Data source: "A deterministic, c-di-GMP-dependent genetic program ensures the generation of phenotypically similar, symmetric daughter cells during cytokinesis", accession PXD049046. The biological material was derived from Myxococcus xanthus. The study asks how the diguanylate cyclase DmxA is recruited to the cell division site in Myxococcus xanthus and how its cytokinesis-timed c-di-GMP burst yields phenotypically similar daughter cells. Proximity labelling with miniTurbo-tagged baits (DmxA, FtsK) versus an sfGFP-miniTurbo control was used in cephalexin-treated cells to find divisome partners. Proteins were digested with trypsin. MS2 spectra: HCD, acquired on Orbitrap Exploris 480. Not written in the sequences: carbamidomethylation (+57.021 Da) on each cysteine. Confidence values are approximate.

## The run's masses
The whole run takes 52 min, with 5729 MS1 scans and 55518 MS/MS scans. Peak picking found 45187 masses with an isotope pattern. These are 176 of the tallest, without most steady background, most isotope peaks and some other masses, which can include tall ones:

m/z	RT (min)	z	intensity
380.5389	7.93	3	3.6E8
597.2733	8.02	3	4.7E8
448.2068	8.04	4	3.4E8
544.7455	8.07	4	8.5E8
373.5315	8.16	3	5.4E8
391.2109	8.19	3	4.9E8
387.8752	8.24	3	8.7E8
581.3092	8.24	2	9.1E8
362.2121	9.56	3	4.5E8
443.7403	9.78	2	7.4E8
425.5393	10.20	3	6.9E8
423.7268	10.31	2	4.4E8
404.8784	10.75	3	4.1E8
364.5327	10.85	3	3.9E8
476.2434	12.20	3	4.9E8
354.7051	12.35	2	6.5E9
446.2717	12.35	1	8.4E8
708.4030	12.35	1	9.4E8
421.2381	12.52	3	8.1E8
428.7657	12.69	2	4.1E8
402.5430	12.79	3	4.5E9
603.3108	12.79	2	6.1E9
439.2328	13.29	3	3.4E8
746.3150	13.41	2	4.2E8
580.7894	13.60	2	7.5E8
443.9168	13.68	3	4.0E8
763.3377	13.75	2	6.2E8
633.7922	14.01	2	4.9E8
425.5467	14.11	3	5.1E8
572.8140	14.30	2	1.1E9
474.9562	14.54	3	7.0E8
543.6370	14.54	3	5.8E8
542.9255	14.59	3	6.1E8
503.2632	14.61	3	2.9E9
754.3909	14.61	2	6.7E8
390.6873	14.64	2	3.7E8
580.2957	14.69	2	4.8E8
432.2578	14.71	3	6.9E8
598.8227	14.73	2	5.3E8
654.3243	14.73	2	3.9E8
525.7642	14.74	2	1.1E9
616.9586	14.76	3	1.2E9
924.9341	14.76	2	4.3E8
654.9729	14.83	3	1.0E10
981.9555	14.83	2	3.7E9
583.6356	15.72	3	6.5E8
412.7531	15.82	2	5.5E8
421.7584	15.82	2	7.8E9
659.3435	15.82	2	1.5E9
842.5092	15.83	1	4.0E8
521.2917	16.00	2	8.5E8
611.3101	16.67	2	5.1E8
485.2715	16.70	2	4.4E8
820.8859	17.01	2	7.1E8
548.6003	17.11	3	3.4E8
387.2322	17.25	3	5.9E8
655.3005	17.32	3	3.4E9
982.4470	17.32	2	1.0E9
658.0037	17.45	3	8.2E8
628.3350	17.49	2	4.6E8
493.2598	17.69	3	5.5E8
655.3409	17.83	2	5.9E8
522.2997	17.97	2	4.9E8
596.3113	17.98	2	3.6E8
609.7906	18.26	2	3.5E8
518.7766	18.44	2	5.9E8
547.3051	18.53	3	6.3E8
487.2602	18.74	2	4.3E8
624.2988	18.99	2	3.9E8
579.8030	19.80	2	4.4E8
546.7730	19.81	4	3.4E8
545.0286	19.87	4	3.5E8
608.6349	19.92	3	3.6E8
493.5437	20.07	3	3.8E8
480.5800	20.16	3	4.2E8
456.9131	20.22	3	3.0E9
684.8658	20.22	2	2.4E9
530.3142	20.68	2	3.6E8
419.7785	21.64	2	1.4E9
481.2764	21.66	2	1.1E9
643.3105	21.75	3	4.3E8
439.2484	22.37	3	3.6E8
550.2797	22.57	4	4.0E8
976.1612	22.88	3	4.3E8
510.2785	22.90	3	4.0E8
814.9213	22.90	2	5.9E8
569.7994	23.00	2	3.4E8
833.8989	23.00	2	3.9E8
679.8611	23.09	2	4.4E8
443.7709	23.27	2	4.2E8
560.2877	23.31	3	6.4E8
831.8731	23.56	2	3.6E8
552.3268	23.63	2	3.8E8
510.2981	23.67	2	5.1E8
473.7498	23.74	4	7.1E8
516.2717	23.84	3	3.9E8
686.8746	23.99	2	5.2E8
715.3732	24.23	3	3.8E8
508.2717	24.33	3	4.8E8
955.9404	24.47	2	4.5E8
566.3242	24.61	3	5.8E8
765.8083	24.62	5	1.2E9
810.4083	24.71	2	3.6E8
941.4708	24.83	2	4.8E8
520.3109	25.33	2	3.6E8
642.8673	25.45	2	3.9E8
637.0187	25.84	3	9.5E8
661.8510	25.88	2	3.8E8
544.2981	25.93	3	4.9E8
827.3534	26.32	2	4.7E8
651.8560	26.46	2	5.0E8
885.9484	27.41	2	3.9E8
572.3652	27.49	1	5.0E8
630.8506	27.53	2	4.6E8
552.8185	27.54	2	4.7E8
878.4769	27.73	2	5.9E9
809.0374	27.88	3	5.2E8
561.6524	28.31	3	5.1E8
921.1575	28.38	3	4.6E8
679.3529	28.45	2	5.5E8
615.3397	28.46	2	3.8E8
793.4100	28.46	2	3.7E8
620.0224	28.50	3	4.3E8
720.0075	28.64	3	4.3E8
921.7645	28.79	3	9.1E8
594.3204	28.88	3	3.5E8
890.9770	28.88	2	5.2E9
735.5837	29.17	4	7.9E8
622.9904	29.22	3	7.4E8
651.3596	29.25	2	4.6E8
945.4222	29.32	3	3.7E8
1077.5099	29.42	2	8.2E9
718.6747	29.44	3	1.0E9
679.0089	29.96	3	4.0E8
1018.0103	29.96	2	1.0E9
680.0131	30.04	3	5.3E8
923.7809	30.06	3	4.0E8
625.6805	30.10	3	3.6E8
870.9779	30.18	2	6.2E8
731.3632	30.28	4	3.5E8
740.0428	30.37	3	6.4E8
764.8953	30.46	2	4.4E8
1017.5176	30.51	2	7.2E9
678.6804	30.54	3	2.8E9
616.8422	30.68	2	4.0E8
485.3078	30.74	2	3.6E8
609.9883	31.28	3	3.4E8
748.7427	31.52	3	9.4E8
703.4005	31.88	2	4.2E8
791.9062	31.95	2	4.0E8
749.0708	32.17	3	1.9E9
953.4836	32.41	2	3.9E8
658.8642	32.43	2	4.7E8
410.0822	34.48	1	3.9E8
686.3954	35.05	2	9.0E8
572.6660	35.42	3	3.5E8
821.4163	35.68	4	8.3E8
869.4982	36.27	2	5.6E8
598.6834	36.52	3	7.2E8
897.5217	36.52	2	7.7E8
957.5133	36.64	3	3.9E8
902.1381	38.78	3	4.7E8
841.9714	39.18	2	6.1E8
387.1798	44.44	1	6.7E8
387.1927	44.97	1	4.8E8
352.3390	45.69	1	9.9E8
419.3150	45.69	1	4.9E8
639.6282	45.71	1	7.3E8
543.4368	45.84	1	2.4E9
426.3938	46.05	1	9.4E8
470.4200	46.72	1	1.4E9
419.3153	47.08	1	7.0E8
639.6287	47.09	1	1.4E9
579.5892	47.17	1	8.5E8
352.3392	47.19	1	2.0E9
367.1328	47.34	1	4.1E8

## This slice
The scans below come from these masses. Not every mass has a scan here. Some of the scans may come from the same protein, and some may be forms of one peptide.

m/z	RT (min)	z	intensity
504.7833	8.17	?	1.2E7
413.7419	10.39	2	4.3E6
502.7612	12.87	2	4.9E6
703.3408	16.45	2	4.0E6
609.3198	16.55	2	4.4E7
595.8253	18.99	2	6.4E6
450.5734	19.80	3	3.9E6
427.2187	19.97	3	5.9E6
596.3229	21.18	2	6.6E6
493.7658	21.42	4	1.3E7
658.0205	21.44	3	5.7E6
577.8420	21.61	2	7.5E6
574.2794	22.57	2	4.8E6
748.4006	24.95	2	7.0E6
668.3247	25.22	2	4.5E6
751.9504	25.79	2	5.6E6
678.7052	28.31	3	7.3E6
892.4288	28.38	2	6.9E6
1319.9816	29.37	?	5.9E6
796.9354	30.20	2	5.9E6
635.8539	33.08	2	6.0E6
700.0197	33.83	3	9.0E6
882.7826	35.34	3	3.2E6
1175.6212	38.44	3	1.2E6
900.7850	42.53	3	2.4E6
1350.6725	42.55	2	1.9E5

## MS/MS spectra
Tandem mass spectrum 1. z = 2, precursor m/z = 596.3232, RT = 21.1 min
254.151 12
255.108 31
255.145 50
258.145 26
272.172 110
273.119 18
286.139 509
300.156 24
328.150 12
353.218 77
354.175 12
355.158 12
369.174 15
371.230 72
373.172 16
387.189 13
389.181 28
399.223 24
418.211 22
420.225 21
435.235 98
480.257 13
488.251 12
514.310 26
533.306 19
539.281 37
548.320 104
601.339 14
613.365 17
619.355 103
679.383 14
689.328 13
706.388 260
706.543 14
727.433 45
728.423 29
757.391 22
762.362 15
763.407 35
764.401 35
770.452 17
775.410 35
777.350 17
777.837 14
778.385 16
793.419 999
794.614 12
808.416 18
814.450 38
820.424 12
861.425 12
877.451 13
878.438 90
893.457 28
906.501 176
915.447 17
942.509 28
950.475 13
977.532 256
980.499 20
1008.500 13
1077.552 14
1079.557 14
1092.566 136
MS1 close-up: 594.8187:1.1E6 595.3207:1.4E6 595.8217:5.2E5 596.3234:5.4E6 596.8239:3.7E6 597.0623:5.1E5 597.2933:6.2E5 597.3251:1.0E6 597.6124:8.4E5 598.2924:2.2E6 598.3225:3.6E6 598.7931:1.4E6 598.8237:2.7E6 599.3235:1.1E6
Fragment matches: 272.172 = y2 +PR; 435.235 = y3 +Y; 548.320 = y4 +L; 619.355 = y5 +A; 706.388 = y6 +S; 793.419 = y7 +S; 906.501 = y8 +L; 977.532 = y9 +A; 1092.566 = y10 +D; 286.139 = b3 +VDA; 399.223 = b4 +L; 255.145 = y2-NH3; 418.211 = y3-NH3; 775.410 = y7-H2O; 258.145 = a3; 371.230 = a4; 300.156 = internal DAL; 387.189 = internal DALS
First choice: VDALSSALYPR
How sure: low, 50%
Other possibilities: VDAISSALYPR [low, 50%]

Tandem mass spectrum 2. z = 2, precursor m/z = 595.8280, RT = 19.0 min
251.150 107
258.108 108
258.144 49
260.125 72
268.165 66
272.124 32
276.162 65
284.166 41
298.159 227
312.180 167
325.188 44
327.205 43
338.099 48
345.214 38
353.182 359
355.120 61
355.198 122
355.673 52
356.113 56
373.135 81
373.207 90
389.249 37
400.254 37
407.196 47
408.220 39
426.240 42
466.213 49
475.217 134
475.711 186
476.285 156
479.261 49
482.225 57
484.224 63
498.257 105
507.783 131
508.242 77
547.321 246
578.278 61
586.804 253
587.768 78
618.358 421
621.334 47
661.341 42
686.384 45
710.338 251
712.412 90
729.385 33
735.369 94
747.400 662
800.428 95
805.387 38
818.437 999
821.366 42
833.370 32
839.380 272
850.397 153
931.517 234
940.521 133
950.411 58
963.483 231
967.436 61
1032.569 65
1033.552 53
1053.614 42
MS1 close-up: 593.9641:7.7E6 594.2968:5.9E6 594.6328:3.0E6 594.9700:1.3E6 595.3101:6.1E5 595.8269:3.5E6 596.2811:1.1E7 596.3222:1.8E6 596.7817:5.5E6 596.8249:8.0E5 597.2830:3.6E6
Fragment matches: 389.249 = y3 +LTR; 476.285 = y4 +S; 547.321 = y5 +A; 618.358 = y6 +A; 747.400 = y7 +E; 818.437 = y8 +A; 931.517 = y9 +L; 1032.569 = y10 +T; 260.125 = b3 +AST; 373.207 = b4 +L; 729.385 = y7-H2O; 800.428 = y8-H2O; 507.783 = y10-H2O++; 355.198 = b4-H2O; 426.240 = b5-H2O; 345.214 = a4; 272.124 = internal AEA
First choice: ASTLAEAASLTR
How sure: fairly high, 90%

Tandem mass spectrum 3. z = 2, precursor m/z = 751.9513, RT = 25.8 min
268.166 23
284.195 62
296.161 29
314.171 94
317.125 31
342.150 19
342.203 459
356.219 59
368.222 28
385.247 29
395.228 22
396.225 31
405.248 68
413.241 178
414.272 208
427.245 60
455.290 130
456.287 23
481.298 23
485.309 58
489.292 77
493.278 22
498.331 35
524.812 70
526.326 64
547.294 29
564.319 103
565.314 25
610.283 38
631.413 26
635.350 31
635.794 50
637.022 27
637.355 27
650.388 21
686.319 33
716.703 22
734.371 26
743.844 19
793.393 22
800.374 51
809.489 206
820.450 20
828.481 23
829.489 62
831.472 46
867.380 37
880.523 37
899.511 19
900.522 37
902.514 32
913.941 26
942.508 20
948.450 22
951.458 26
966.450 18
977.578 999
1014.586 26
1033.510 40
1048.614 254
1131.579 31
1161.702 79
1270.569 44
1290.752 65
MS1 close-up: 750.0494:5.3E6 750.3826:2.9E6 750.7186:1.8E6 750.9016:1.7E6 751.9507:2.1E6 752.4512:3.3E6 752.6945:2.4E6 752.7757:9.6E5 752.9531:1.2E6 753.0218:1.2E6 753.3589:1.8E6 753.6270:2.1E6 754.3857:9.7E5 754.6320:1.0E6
Fragment matches: 414.272 = y4; 485.309 = y5 +A; 809.489 = y8 +PNL; 405.248 = y8++; 880.523 = y9 +A; 977.578 = y10 +P; 489.292 = y10++; 1048.614 = y11 +A; 524.812 = y11++; 1161.702 = y12 +I; 1290.752 = y13 +E; 342.203 = b3 +VIE; 455.290 = b4 +I; 526.326 = b5 +A; 498.331 = a5; 268.166 = internal PAV; 296.161 = internal EIA-H2O; 314.171 = internal EIA; 356.219 = internal IEI; 396.225 = internal APNL; 493.278 = internal PAPNL; 564.319 = internal PAPNLA
First choice: VIEIAPAPNLAPAVK
How sure: high, 99%

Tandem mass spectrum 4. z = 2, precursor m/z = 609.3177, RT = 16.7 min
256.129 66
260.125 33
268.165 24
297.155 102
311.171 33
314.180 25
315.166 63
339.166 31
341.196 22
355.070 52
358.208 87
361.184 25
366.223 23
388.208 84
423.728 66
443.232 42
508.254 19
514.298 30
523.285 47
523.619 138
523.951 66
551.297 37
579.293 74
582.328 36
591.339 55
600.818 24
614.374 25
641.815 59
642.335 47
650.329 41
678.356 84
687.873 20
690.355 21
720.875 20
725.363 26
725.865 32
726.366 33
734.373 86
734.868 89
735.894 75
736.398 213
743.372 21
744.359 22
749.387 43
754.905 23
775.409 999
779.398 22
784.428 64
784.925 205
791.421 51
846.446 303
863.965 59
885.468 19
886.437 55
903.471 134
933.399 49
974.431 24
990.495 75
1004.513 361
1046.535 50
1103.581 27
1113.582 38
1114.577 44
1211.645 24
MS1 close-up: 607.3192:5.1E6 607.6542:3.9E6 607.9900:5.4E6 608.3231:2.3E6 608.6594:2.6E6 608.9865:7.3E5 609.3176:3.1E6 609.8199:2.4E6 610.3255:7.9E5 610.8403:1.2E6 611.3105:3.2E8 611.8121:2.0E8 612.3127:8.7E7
Fragment matches: 361.184 = y3 +DAR; 508.254 = y4 +F; 579.293 = y5 +A; 678.356 = y6 +V; 775.409 = y7 +P; 388.208 = y7++; 903.471 = y8 +Q; 1004.513 = y9 +T; 1103.581 = y10 +V; 315.166 = b3 +NVT; 443.232 = b4 +Q; 885.468 = y8-H2O; 886.437 = y8-NH3; 297.155 = b3-H2O; 268.165 = internal PVA
First choice: NVTQPVAFDAR
How sure: high, 99%

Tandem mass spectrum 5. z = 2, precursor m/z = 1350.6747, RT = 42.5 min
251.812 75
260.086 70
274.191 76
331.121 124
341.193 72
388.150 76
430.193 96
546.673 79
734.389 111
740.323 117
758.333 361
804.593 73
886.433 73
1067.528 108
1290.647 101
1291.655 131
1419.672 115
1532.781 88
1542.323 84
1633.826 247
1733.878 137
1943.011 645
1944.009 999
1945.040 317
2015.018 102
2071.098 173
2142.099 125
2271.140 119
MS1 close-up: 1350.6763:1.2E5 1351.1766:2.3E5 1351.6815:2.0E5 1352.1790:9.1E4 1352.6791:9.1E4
Fragment matches: 274.191 = y2 +VR; 734.389 = y6; 1290.647 = y9 +AMK[Biotin]; 1419.672 = y10 +E; 1532.781 = y11 +L; 1633.826 = y12 +T; 1943.011 = y15 +PLV; 2071.098 = y17 +GA; 2142.099 = y18 +A; 2271.140 = y19 +E; 260.086 = b3 +SGD; 331.121 = b4 +A; 430.193 = b5 +V; 758.333 = b9; 1067.528 = b12 +PLV; 740.323 = b9-H2O; 1291.655 = y9 M+1; 1944.009 = y15 M+1
First choice: SGDAVEAGAPLVTLEAMK[Biotin]METVVR
How sure: fairly high, 85%

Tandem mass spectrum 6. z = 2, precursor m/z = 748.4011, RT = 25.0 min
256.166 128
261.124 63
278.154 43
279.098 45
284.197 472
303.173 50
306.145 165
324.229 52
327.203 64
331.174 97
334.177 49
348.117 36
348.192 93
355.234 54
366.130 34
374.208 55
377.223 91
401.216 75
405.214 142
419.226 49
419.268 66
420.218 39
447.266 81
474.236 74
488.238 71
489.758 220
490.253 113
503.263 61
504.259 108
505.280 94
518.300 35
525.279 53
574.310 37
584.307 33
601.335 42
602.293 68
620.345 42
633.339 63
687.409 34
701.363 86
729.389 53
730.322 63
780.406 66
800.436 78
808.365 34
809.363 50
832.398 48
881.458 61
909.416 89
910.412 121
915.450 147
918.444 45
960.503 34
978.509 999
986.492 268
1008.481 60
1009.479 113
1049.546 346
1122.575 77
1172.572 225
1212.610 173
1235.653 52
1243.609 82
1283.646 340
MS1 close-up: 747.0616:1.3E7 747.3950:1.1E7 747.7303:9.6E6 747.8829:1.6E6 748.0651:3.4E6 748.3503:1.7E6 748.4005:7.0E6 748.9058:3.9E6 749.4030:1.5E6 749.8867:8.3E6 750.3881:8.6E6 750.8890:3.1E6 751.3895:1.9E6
Fragment matches: 278.154 = y2 +MK; 377.223 = y3 +V; 505.280 = y5 +GA; 633.339 = y6 +Q; 780.406 = y7 +F; 881.458 = y8 +T; 978.509 = y9 +P; 489.758 = y9++; 1049.546 = y10 +A; 525.279 = y10++; 1212.610 = y11 +Y; 1283.646 = y12 +A; 284.197 = b3 +VIA; 518.300 = b5 +YA; 261.124 = y2-NH3; 960.503 = y9-H2O; 306.145 = internal AYA; 348.192 = internal IAY; 419.226 = internal IAYA; 474.236 = internal PTFQ; 602.293 = internal PTFQGA
First choice: VIAYAPTFQGAVMK
How sure: high, 99%

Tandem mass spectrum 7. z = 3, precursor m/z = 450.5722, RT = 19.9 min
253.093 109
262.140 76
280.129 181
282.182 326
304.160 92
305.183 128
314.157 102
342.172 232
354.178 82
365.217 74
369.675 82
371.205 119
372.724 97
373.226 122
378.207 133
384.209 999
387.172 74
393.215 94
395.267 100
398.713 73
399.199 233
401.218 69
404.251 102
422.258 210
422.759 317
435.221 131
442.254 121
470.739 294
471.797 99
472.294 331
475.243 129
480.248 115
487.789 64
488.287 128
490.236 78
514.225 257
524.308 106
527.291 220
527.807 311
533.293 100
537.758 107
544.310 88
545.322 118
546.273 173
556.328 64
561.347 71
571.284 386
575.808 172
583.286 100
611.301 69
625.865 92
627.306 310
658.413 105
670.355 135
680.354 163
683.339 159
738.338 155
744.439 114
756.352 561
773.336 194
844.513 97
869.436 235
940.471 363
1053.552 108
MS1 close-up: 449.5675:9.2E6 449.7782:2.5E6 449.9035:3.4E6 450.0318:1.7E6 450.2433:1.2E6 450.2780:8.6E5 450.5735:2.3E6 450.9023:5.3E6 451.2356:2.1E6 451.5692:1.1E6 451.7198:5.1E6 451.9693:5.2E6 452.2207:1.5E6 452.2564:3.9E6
Fragment matches: 305.183 = y3 +TGK; 404.251 = y4 +V; 533.293 = y5 +E; 680.354 = y6 +F; 571.284 = b5; 670.355 = b6 +V
First choice: RVADEVFEVTGK
How sure: medium, 80%

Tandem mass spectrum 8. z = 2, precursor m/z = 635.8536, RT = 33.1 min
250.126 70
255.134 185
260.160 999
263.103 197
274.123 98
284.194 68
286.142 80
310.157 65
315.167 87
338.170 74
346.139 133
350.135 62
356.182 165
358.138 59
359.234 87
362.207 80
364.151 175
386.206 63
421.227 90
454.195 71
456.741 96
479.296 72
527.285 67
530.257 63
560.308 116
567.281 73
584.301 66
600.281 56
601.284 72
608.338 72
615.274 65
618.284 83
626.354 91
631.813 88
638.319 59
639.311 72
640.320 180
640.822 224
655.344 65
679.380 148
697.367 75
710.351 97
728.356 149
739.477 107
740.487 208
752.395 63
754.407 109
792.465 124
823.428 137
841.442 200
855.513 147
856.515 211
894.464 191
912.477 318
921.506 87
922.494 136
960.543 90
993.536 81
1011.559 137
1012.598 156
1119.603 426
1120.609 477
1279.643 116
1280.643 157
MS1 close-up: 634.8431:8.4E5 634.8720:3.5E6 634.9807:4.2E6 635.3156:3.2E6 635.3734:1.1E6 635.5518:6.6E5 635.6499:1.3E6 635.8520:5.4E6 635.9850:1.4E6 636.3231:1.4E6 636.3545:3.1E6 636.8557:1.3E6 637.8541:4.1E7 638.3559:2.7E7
Fragment matches: 260.160 = y2 +LQ; 359.234 = y3 +V; 386.206 = b4; 615.274 = b7 +GGD; 728.356 = b8 +L; 841.442 = b9 +L; 912.477 = b10 +A; 1011.559 = b11 +V; 710.351 = b8-H2O; 823.428 = b9-H2O; 894.464 = b10-H2O; 993.536 = b11-H2O; 284.194 = internal LAV; 286.142 = internal GDL; 315.167 = internal SVQ; 358.138 = internal QGGD
First choice: ASVQGGDLLAVLQ
How sure: high, 99%
Likely co-fragmented peptide: DFTFICPTEIAEFGKK [z=3] - 263.103 = b2; 364.151 = b3; 479.296 = y4; 608.338 = y5; 679.380 = y6; 792.465 = y7; 921.506 = y8; 1119.603 = y10; 1279.643 = y11

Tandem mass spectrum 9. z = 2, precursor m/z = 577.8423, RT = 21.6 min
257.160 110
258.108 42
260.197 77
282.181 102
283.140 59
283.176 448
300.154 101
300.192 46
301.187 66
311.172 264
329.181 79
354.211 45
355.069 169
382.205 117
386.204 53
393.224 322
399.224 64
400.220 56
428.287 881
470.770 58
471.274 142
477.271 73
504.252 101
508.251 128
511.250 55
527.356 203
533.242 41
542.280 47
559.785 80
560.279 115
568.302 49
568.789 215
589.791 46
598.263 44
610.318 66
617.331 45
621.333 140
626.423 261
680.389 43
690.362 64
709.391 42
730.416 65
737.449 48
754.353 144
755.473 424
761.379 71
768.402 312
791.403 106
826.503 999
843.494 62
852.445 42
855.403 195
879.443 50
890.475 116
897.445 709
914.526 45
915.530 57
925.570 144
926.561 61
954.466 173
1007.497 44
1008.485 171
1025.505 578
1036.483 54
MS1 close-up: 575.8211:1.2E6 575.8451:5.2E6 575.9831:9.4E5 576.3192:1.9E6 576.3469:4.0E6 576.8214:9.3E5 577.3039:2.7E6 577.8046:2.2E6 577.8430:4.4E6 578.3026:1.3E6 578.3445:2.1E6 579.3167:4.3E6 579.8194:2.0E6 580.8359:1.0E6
Fragment matches: 260.197 = y2 +LK; 428.287 = y4 +PA; 527.356 = y5 +V; 626.423 = y6 +V; 755.473 = y7 +E; 826.503 = y8 +A; 925.570 = y9 +V; 329.181 = b4; 400.220 = b5 +A; 737.449 = y7-H2O; 311.172 = b4-H2O; 382.205 = b5-H2O; 511.250 = b6-H2O; 610.318 = b7-H2O; 709.391 = b8-H2O; 301.187 = a4; 282.181 = internal PAL; 300.154 = internal VAE; 399.224 = internal VAEV
First choice: AGTVAEVVPALK
How sure: high, 99%
Likely co-fragmented peptide: KQEFLDFAR [z=2] - 257.160 = b2; 386.204 = b3; 393.224 = y3; 508.251 = y4; 621.333 = y5; 761.379 = b6; 768.402 = y6; 897.445 = y7; 1025.505 = y8

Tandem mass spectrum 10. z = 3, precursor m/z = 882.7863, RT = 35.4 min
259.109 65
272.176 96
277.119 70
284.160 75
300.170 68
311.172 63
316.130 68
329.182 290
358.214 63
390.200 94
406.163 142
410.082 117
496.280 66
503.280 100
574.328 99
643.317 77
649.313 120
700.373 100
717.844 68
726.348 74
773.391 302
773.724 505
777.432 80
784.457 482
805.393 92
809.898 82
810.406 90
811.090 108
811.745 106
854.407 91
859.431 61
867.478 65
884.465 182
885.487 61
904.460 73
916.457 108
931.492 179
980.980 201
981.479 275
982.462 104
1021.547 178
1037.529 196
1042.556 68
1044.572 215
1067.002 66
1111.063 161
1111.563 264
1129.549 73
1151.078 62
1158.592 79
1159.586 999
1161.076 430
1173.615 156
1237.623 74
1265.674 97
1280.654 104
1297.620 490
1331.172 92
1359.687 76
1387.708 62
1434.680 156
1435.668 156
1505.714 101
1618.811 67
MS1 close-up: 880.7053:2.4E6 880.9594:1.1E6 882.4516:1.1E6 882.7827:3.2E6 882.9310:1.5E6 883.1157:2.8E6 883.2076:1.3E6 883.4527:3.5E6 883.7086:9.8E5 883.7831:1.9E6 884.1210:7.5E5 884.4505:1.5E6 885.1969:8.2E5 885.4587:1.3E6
Fragment matches: 726.348 = y6; 854.407 = y7 +Q; 982.462 = y8 +Q; 1129.549 = y9 +F; 1297.620 = y11 +PA; 649.313 = y11++; 1434.680 = y12 +H; 717.844 = y12++; 1505.714 = y13 +A; 1618.811 = y14 +L; 809.898 = y14++; 859.431 = y15++ +V; 916.457 = y16++ +N; 980.980 = y17++ +E; 1037.529 = y18++ +L; 1111.063 = y19++ +F; 1159.586 = y20++ +P; 773.391 = y20+++; 811.090 = y21+++ +L; 329.182 = b3 +TNL; 1151.078 = y20-NH3++; 311.172 = b3-H2O; 358.214 = internal LPF; 700.373 = internal PFLENV; 773.724 = y20+++ M+1; 810.406 = y14++ M+1; 981.479 = y17++ M+1; 1111.563 = y19++ M+1
First choice: TNLPFLENVLAHPAFQQGETYTR
How sure: fairly high, 90%

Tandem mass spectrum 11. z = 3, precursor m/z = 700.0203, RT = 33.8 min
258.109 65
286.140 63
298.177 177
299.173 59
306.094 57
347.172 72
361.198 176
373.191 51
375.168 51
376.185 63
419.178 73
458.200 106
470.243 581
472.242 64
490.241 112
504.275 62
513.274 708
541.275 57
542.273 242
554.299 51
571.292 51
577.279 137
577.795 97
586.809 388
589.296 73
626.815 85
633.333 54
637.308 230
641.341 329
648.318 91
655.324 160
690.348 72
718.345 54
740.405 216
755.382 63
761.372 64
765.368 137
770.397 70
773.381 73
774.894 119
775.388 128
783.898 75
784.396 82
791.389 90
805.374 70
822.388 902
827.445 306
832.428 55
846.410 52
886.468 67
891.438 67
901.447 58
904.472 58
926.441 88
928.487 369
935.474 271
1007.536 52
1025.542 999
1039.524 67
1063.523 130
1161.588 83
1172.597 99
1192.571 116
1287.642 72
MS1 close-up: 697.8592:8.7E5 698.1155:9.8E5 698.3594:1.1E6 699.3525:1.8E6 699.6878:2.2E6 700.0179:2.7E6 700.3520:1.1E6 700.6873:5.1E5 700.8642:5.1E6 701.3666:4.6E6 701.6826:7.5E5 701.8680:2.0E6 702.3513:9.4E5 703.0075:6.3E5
Fragment matches: none
First choice: unassigned
Part of the spectrum fits: ITTPGGYTIEQLGQFEWR [z=3] - 361.198 = y2; 490.241 = y3; 637.308 = y4; 690.348 = b7; 765.368 = y5; 791.389 = b8; 822.388 = y6; 904.472 = b9; 935.474 = y7; 1192.571 = y9

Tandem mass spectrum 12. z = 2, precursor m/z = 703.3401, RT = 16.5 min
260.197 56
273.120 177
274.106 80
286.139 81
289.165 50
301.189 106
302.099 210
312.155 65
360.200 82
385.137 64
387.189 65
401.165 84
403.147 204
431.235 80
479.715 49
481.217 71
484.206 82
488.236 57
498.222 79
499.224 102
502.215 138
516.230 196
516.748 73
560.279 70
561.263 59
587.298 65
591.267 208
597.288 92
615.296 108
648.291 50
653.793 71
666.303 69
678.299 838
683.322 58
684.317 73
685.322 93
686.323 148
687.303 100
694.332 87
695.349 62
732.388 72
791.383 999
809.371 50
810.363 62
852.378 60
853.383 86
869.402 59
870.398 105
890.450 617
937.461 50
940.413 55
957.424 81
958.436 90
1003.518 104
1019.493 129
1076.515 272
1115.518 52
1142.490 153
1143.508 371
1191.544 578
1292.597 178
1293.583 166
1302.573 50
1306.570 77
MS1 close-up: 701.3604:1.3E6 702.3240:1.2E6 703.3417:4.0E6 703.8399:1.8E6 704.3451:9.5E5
Fragment matches: 289.165 = y2 +NR; 360.200 = y3 +A; 431.235 = y4 +A; 591.267 = y5 +C; 678.299 = y6 +S; 791.383 = y7 +L; 890.450 = y8 +V; 1019.493 = y9 +E; 1076.515 = y10 +G; 1191.544 = y11 +D; 1292.597 = y12 +T; 387.189 = b4; 516.230 = b5 +E; 615.296 = b6 +V; 312.155 = b3-H2O; 498.222 = b5-H2O; 597.288 = b6-H2O; 488.236 = a5; 694.332 = p-H2O++; 274.106 = internal TDG; 286.139 = internal GEV; 302.099 = internal DGE; 401.165 = internal DGEV; 403.147 = internal TDGE
First choice: ITDGEVLSCAANR
How sure: high, 99%

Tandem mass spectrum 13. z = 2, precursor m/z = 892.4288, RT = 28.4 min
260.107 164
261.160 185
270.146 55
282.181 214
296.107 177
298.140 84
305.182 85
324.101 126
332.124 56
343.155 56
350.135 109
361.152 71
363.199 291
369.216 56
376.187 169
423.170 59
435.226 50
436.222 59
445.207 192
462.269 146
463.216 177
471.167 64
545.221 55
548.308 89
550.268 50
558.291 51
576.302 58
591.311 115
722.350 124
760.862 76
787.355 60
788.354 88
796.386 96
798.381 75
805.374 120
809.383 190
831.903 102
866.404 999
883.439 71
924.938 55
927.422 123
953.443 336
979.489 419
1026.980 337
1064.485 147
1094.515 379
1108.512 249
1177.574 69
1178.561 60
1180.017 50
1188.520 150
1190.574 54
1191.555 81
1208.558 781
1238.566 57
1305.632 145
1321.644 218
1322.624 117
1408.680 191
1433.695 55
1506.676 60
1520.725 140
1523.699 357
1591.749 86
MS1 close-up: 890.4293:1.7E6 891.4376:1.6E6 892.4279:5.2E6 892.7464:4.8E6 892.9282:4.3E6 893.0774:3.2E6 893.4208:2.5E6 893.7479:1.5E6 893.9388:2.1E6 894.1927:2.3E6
Fragment matches: 363.199 = y3 +STR; 462.269 = y4 +V; 591.311 = y5 +E; 722.350 = y6 +M; 809.383 = y7 +S; 866.404 = y8 +G; 979.489 = y9 +L; 1094.515 = y10 +D; 1208.558 = y11 +N; 1321.644 = y12 +L; 1408.680 = y13 +S; 1523.699 = y14 +D; 261.160 = b2 +IF; 376.187 = b3 +D; 463.216 = b4 +S; 576.302 = b5 +L; 805.374 = b7 +ND; 1506.676 = y14-NH3; 445.207 = b4-H2O; 558.291 = b5-H2O; 788.354 = b7-NH3; 435.226 = a4; 548.308 = a5; 332.124 = internal FDS-H2O; 350.135 = internal FDS
First choice: IFDSLNDLGSMEVSTR
How sure: high, 99%
Likely co-fragmented peptide: VTVCYFGDAAASQGALHETFNMASK [z=3] - 305.182 = y3; 436.222 = y4; 550.268 = y5; 798.381 = y7; 927.422 = y8; 1064.485 = y9; 1177.574 = y10; 1305.632 = y12; 1520.725 = y14; 1591.749 = y15

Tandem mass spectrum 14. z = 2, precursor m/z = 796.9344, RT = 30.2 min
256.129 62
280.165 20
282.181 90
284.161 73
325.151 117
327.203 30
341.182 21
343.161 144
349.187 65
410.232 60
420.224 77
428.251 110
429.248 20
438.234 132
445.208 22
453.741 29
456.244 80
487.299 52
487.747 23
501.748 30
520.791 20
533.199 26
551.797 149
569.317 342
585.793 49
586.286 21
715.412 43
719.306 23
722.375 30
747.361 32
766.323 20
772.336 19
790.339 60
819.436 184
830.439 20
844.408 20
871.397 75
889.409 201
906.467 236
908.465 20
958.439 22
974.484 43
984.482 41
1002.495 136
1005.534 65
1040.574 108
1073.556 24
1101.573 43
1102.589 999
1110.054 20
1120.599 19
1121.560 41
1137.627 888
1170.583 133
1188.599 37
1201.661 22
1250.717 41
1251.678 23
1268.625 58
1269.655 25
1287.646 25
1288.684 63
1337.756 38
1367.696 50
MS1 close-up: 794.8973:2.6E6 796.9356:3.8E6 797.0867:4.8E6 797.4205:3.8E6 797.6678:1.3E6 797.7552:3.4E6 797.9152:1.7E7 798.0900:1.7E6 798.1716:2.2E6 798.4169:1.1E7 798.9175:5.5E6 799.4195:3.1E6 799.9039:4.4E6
Fragment matches: 487.299 = y4; 715.412 = y6 +LD; 830.439 = y7 +D; 1040.574 = y9 +PL; 520.791 = y9++; 1137.627 = y10 +P; 569.317 = y10++; 1250.717 = y11 +L; 256.129 = b3 +PSA; 343.161 = b4 +S; 456.244 = b5 +L; 1120.599 = y10-NH3; 325.151 = b4-H2O; 438.234 = b5-H2O; 428.251 = a5
First choice: PSASLPPLDLDALQR
How sure: high, 99%

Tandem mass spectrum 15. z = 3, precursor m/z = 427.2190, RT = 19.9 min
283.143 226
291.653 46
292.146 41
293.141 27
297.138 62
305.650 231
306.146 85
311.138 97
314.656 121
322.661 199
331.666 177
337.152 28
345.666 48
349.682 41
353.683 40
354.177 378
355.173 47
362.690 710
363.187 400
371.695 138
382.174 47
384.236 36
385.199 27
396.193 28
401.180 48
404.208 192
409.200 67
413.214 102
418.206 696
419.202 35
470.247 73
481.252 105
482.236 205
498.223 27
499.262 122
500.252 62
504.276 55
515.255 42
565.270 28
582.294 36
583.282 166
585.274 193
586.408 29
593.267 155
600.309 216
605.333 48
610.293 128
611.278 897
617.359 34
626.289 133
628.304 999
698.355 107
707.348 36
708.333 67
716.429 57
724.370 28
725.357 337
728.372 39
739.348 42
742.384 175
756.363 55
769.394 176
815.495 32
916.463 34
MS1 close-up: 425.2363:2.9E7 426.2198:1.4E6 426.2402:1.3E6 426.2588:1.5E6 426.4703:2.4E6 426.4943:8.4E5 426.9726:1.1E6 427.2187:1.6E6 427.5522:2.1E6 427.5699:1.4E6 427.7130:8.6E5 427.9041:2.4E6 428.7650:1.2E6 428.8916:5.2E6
Fragment matches: 470.247 = y4; 585.274 = y5 +N[Deamidated]; 293.141 = y5++; 698.355 = y6 +L; 349.682 = y6++; 769.394 = y7 +A; 385.199 = y7++; 916.463 = y8 +F; 582.294 = b5
First choice: TVYFALN[Deamidated]GHTR
How sure: medium, 70%

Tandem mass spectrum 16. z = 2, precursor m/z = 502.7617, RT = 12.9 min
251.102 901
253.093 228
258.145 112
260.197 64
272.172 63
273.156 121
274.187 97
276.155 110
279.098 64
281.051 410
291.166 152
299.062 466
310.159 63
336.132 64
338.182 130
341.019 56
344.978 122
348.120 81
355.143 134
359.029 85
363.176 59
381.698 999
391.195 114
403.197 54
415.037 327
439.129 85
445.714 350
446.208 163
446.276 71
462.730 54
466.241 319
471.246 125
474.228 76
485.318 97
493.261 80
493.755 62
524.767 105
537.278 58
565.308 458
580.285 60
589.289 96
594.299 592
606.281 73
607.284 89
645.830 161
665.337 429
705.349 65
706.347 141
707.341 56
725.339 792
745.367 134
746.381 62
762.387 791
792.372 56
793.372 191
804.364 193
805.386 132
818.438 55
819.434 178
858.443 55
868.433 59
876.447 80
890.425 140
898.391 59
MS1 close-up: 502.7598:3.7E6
Fragment matches: 537.278 = y5; 594.299 = y6 +G; 665.337 = y7 +A; 762.387 = y8 +P; 381.698 = y8++; 745.367 = y8-NH3; 493.755 = p-H2O++
First choice: IEPAGGASFR
How sure: fairly high, 90%

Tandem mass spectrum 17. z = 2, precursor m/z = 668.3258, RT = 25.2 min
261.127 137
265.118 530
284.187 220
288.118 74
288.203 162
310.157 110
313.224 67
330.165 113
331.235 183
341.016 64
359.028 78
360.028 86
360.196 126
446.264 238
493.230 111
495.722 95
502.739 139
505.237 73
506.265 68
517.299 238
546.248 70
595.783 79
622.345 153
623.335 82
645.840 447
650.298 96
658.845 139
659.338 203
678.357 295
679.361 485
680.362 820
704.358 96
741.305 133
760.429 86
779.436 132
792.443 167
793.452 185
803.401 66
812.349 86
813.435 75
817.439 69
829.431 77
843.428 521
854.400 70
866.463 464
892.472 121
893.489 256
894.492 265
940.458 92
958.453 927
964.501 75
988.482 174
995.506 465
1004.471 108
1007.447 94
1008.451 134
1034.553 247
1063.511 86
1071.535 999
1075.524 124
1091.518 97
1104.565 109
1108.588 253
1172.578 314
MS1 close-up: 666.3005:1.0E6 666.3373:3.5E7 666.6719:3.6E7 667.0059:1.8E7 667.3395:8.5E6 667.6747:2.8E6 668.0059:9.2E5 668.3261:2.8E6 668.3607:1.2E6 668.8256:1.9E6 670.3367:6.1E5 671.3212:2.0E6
Fragment matches: 331.235 = y3 +LAK; 446.264 = y4 +D; 517.299 = y5 +A; 680.362 = y6 +Y; 843.428 = y7 +Y; 958.453 = y8 +D; 1071.535 = y9 +L; 1172.578 = y10 +T; 265.118 = b2 +YT; 493.230 = b4 +LD; 313.224 = y3-H2O; 360.196 = b3-H2O; 330.165 = internal TLD
First choice: YTLDYYADLAK
How sure: high, 99%

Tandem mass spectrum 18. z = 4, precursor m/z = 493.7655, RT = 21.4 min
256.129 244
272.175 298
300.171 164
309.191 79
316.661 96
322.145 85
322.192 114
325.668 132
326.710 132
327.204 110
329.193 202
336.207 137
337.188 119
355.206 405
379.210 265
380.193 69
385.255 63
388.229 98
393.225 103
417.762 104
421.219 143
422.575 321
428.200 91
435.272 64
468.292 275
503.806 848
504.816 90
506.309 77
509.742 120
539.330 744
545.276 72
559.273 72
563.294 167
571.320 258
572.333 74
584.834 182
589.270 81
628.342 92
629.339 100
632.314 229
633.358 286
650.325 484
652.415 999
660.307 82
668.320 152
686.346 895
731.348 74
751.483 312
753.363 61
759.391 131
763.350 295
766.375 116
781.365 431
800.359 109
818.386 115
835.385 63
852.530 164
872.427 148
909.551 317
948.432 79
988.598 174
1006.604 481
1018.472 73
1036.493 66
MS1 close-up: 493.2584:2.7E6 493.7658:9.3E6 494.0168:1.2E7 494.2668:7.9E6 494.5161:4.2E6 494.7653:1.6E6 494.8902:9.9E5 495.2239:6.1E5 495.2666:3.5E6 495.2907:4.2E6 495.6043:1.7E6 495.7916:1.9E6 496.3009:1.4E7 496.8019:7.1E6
Fragment matches: 355.206 = y3 +HAK; 468.292 = y4 +L; 539.330 = y5 +A; 652.415 = y6 +I; 326.710 = y6++; 751.483 = y7 +V; 852.530 = y8 +T; 909.551 = y9 +G; 1006.604 = y10 +P; 503.806 = y10++; 336.207 = y10+++; 417.762 = y8-H2O++; 988.598 = y10-H2O; 589.270 = b6-NH3; 660.307 = b7-NH3; 731.348 = b8-NH3; 818.386 = b9-NH3; 948.432 = b10-H2O; 256.129 = internal PGT; 379.210 = internal HVAA; 393.225 = internal ALHA; 421.219 = internal PSHV; 435.272 = internal IALH; 563.294 = internal PSHVAA
First choice: ANPSHVAASMPGTVIALHAK
How sure: fairly high, 90%
Likely co-fragmented peptide: LWDGELPR [z=2] - 300.171 = b2; 385.255 = y3; 571.320 = y5; 686.346 = y6; 872.427 = y7

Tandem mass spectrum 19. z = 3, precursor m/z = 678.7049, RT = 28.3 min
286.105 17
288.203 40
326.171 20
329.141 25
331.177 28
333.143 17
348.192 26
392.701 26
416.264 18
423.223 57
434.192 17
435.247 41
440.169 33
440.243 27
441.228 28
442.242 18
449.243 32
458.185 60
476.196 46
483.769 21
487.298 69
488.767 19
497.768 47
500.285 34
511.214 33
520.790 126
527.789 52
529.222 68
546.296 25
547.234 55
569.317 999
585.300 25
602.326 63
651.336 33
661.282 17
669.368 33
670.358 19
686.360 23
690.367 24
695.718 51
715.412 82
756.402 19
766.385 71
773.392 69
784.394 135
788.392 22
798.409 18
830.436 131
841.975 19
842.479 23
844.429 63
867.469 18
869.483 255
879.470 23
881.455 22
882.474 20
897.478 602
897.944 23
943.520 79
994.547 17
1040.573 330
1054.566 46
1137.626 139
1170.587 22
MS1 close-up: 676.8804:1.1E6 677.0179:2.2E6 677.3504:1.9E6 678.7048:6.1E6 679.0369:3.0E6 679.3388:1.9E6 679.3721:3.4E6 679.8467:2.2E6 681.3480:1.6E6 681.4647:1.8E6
Relative to scan 14, the neutral mass is about 441.24 Da heavier. Recurring here: scan 14's y4, y6, y7, y9, y9++, y10 and y10++. Moved by the same mass: that scan's b4 to 784.394 (b8 here), b5 to 897.478 (b9 here).
Fragment matches: 416.264 = y3 +LQR; 487.298 = y4 +A; 602.326 = y5 +D; 715.412 = y6 +L; 830.436 = y7 +D; 943.520 = y8 +L; 1040.573 = y9 +P; 520.790 = y9++; 1137.626 = y10 +P; 569.317 = y10++; 669.368 = y12++ +SL; 442.242 = b4; 784.394 = b8; 392.701 = b8++; 897.478 = b9 +L; 449.243 = b9++; 497.768 = b10++ +P; 546.296 = b11++ +P; 585.300 = y5-NH3; 766.385 = b8-H2O; 879.470 = b9-H2O; 440.243 = b9-H2O++; 488.767 = b10-H2O++; 756.402 = a8; 869.483 = a9; 326.171 = internal PLD; 423.223 = internal PPLD; 651.336 = internal PPLDLD
First choice: VEGRPSASLPPLDLDALQR
How sure: high, 99%

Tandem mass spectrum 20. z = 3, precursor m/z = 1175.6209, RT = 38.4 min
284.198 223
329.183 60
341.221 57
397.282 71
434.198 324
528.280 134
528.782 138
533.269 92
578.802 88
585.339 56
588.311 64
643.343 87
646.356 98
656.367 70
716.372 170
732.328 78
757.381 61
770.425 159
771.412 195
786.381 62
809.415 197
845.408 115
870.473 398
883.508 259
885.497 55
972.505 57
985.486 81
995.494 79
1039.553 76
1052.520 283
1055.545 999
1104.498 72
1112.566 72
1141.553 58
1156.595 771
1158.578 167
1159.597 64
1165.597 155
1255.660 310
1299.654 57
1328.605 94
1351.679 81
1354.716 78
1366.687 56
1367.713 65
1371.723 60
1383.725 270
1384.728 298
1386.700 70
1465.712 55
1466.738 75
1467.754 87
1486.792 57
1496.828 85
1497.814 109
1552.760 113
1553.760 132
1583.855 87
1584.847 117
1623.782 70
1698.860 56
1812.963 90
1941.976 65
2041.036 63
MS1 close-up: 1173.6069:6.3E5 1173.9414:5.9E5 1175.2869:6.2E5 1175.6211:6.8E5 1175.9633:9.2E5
Fragment matches: 588.311 = y5; 716.372 = y6 +Q; 845.408 = y7 +E; 1055.545 = y9 +PL; 528.280 = y9++; 1156.595 = y10 +T; 578.802 = y10++; 1255.660 = y11 +V; 1383.725 = y12 +Q; 1496.828 = y13 +L; 284.198 = b3 +VAI; 397.282 = b4 +I; 585.339 = b6 +GM; 656.367 = b7 +A; 770.425 = b8 +N; 883.508 = b9 +I; 1371.723 = b14; 1583.855 = b16 +IV; 1366.687 = y12-NH3; 1039.553 = b11-H2O; 1354.716 = b14-NH3; 329.183 = internal SLQ; 341.221 = internal LQV; 528.782 = y9++ M+1; 1384.728 = y12 M+1; 1584.847 = b16 M+1
First choice: VAIIGMANISSLNSIVEGGNSLQVTPLEQNEVAR selected as M+1
How sure: medium, 70%
Other possibilities: VAIIGMANISSLNSIVEGGN[Deamidated]SLQVTPLEQNEVAR [very low, 15%]

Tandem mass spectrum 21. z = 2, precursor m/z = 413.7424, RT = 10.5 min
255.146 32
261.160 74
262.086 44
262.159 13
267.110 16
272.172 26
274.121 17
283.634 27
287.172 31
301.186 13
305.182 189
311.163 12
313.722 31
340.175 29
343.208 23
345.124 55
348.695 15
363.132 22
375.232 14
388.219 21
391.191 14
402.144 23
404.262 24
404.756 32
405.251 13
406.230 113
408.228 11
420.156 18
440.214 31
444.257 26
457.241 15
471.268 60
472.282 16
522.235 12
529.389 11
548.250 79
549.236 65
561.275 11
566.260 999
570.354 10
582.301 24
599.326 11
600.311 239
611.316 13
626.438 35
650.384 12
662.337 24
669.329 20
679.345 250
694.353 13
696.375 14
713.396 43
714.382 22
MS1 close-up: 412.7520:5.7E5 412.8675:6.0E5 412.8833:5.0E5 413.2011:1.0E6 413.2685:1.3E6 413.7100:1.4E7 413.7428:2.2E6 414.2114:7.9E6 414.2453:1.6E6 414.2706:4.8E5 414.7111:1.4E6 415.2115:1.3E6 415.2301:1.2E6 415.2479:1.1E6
Fragment matches: 272.172 = y2 +PR; 343.208 = y3 +A; 471.268 = y4 +Q; 600.311 = y5 +E; 713.396 = y6 +I; 255.146 = y2-NH3; 582.301 = y5-H2O; 696.375 = y6-NH3
First choice: LIEQAPR
How sure: high, 99%
Likely co-fragmented peptide: FICTTGK [z=2] - 261.160 = b2; 305.182 = y3; 406.230 = y4; 522.235 = b4; 566.260 = y5; 679.345 = y6

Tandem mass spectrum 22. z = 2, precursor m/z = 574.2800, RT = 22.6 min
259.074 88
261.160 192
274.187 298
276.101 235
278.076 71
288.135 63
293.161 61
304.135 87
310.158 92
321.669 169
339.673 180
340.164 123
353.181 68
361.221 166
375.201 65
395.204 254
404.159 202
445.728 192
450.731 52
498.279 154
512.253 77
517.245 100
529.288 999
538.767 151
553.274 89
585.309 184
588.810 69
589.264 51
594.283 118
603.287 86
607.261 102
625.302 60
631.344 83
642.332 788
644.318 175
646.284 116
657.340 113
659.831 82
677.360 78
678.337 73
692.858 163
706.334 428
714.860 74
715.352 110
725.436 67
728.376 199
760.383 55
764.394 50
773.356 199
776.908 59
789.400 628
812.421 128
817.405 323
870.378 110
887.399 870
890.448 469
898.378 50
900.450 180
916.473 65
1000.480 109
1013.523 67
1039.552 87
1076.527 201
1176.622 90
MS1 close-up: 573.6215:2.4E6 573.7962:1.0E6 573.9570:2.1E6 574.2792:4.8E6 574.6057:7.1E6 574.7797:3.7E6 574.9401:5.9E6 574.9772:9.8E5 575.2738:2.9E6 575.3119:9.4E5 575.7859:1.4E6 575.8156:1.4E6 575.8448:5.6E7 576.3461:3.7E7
Fragment matches: 529.288 = y4; 644.318 = y5 +D; 773.356 = y6 +E; 887.399 = y7 +N; 1000.480 = y8 +L; 261.160 = b2 +FL; 375.201 = b3 +N; 512.253 = y4-NH3; 870.378 = y7-NH3
First choice: FLNEDPWAR
How sure: high, 99%

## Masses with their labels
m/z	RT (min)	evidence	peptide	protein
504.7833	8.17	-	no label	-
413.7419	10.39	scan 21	LIEQAPR	pyc
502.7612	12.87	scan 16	IEPAGGASFR	YceI family protein (A0A7Y4MPN7)
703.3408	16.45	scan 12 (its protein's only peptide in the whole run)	ITDGEVLSCAANR	Uncharacterized protein (A0A7Y4MUY2) (rests on one peptide)
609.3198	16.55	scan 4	NVTQPVAFDAR	YceI family protein (A0A7Y4MPN7)
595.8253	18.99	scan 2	ASTLAEAASLTR	pyc
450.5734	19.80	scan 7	RVADEVFEVTGK (uncertain)	Citrate synthase (A0A7Y4IEF4), if the peptide is right
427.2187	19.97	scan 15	TVYFALN[Deamidated]GHTR (uncertain)	pyc, if the peptide is right
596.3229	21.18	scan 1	VDALSSALYPR (I or L uncertain)	pyc
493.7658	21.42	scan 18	ANPSHVAASMPGTVIALHAK	pyc
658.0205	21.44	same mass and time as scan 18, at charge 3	ANPSHVAASMPGTVIALHAK	pyc
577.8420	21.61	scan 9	AGTVAEVVPALK	pyc
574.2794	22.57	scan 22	FLNEDPWAR	pyc
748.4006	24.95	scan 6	VIAYAPTFQGAVMK	pyc
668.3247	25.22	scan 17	YTLDYYADLAK	pyc
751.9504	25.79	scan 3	VIEIAPAPNLAPAVK	pyc
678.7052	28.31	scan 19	VEGRPSASLPPLDLDALQR	pyc
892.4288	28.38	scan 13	IFDSLNDLGSMEVSTR	pyc
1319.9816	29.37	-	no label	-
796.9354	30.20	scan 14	PSASLPPLDLDALQR	pyc
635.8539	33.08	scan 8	ASVQGGDLLAVLQ	pyc
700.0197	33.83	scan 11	no label	-
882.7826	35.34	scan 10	TNLPFLENVLAHPAFQQGETYTR	pyc
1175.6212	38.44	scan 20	VAIIGMANISSLNSIVEGGNSLQVTPLEQNEVAR selected as M+1 (uncertain)	5'-nucleotidase family protein (Q1D8Z3)
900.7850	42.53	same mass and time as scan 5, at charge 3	SGDAVEAGAPLVTLEAMK[Biotin]METVVR	pyc
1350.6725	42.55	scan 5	SGDAVEAGAPLVTLEAMK[Biotin]METVVR	pyc

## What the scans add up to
- Scans 1, 2, 3, 5, 6, 8, 9, 10, 13, 14, 17, 18, 19, 21 and 22: 15 peptides of Pyruvate carboxylase (pyc, Q1D5L2). These scans cover residues 246-260, 403-416, 431-453, 594-602, 652-667, 694-704, 903-914, 917-923, 960-978, 991-1001, 1093-1136 and 1140-1164 of its 1164 residues. Scan 15 may belong here too.
- Scans 4 and 16: 2 peptides of YceI family protein (HNV28_06990, A0A7Y4MPN7). These scans cover residues 91-100 and 109-119 of its 178 residues.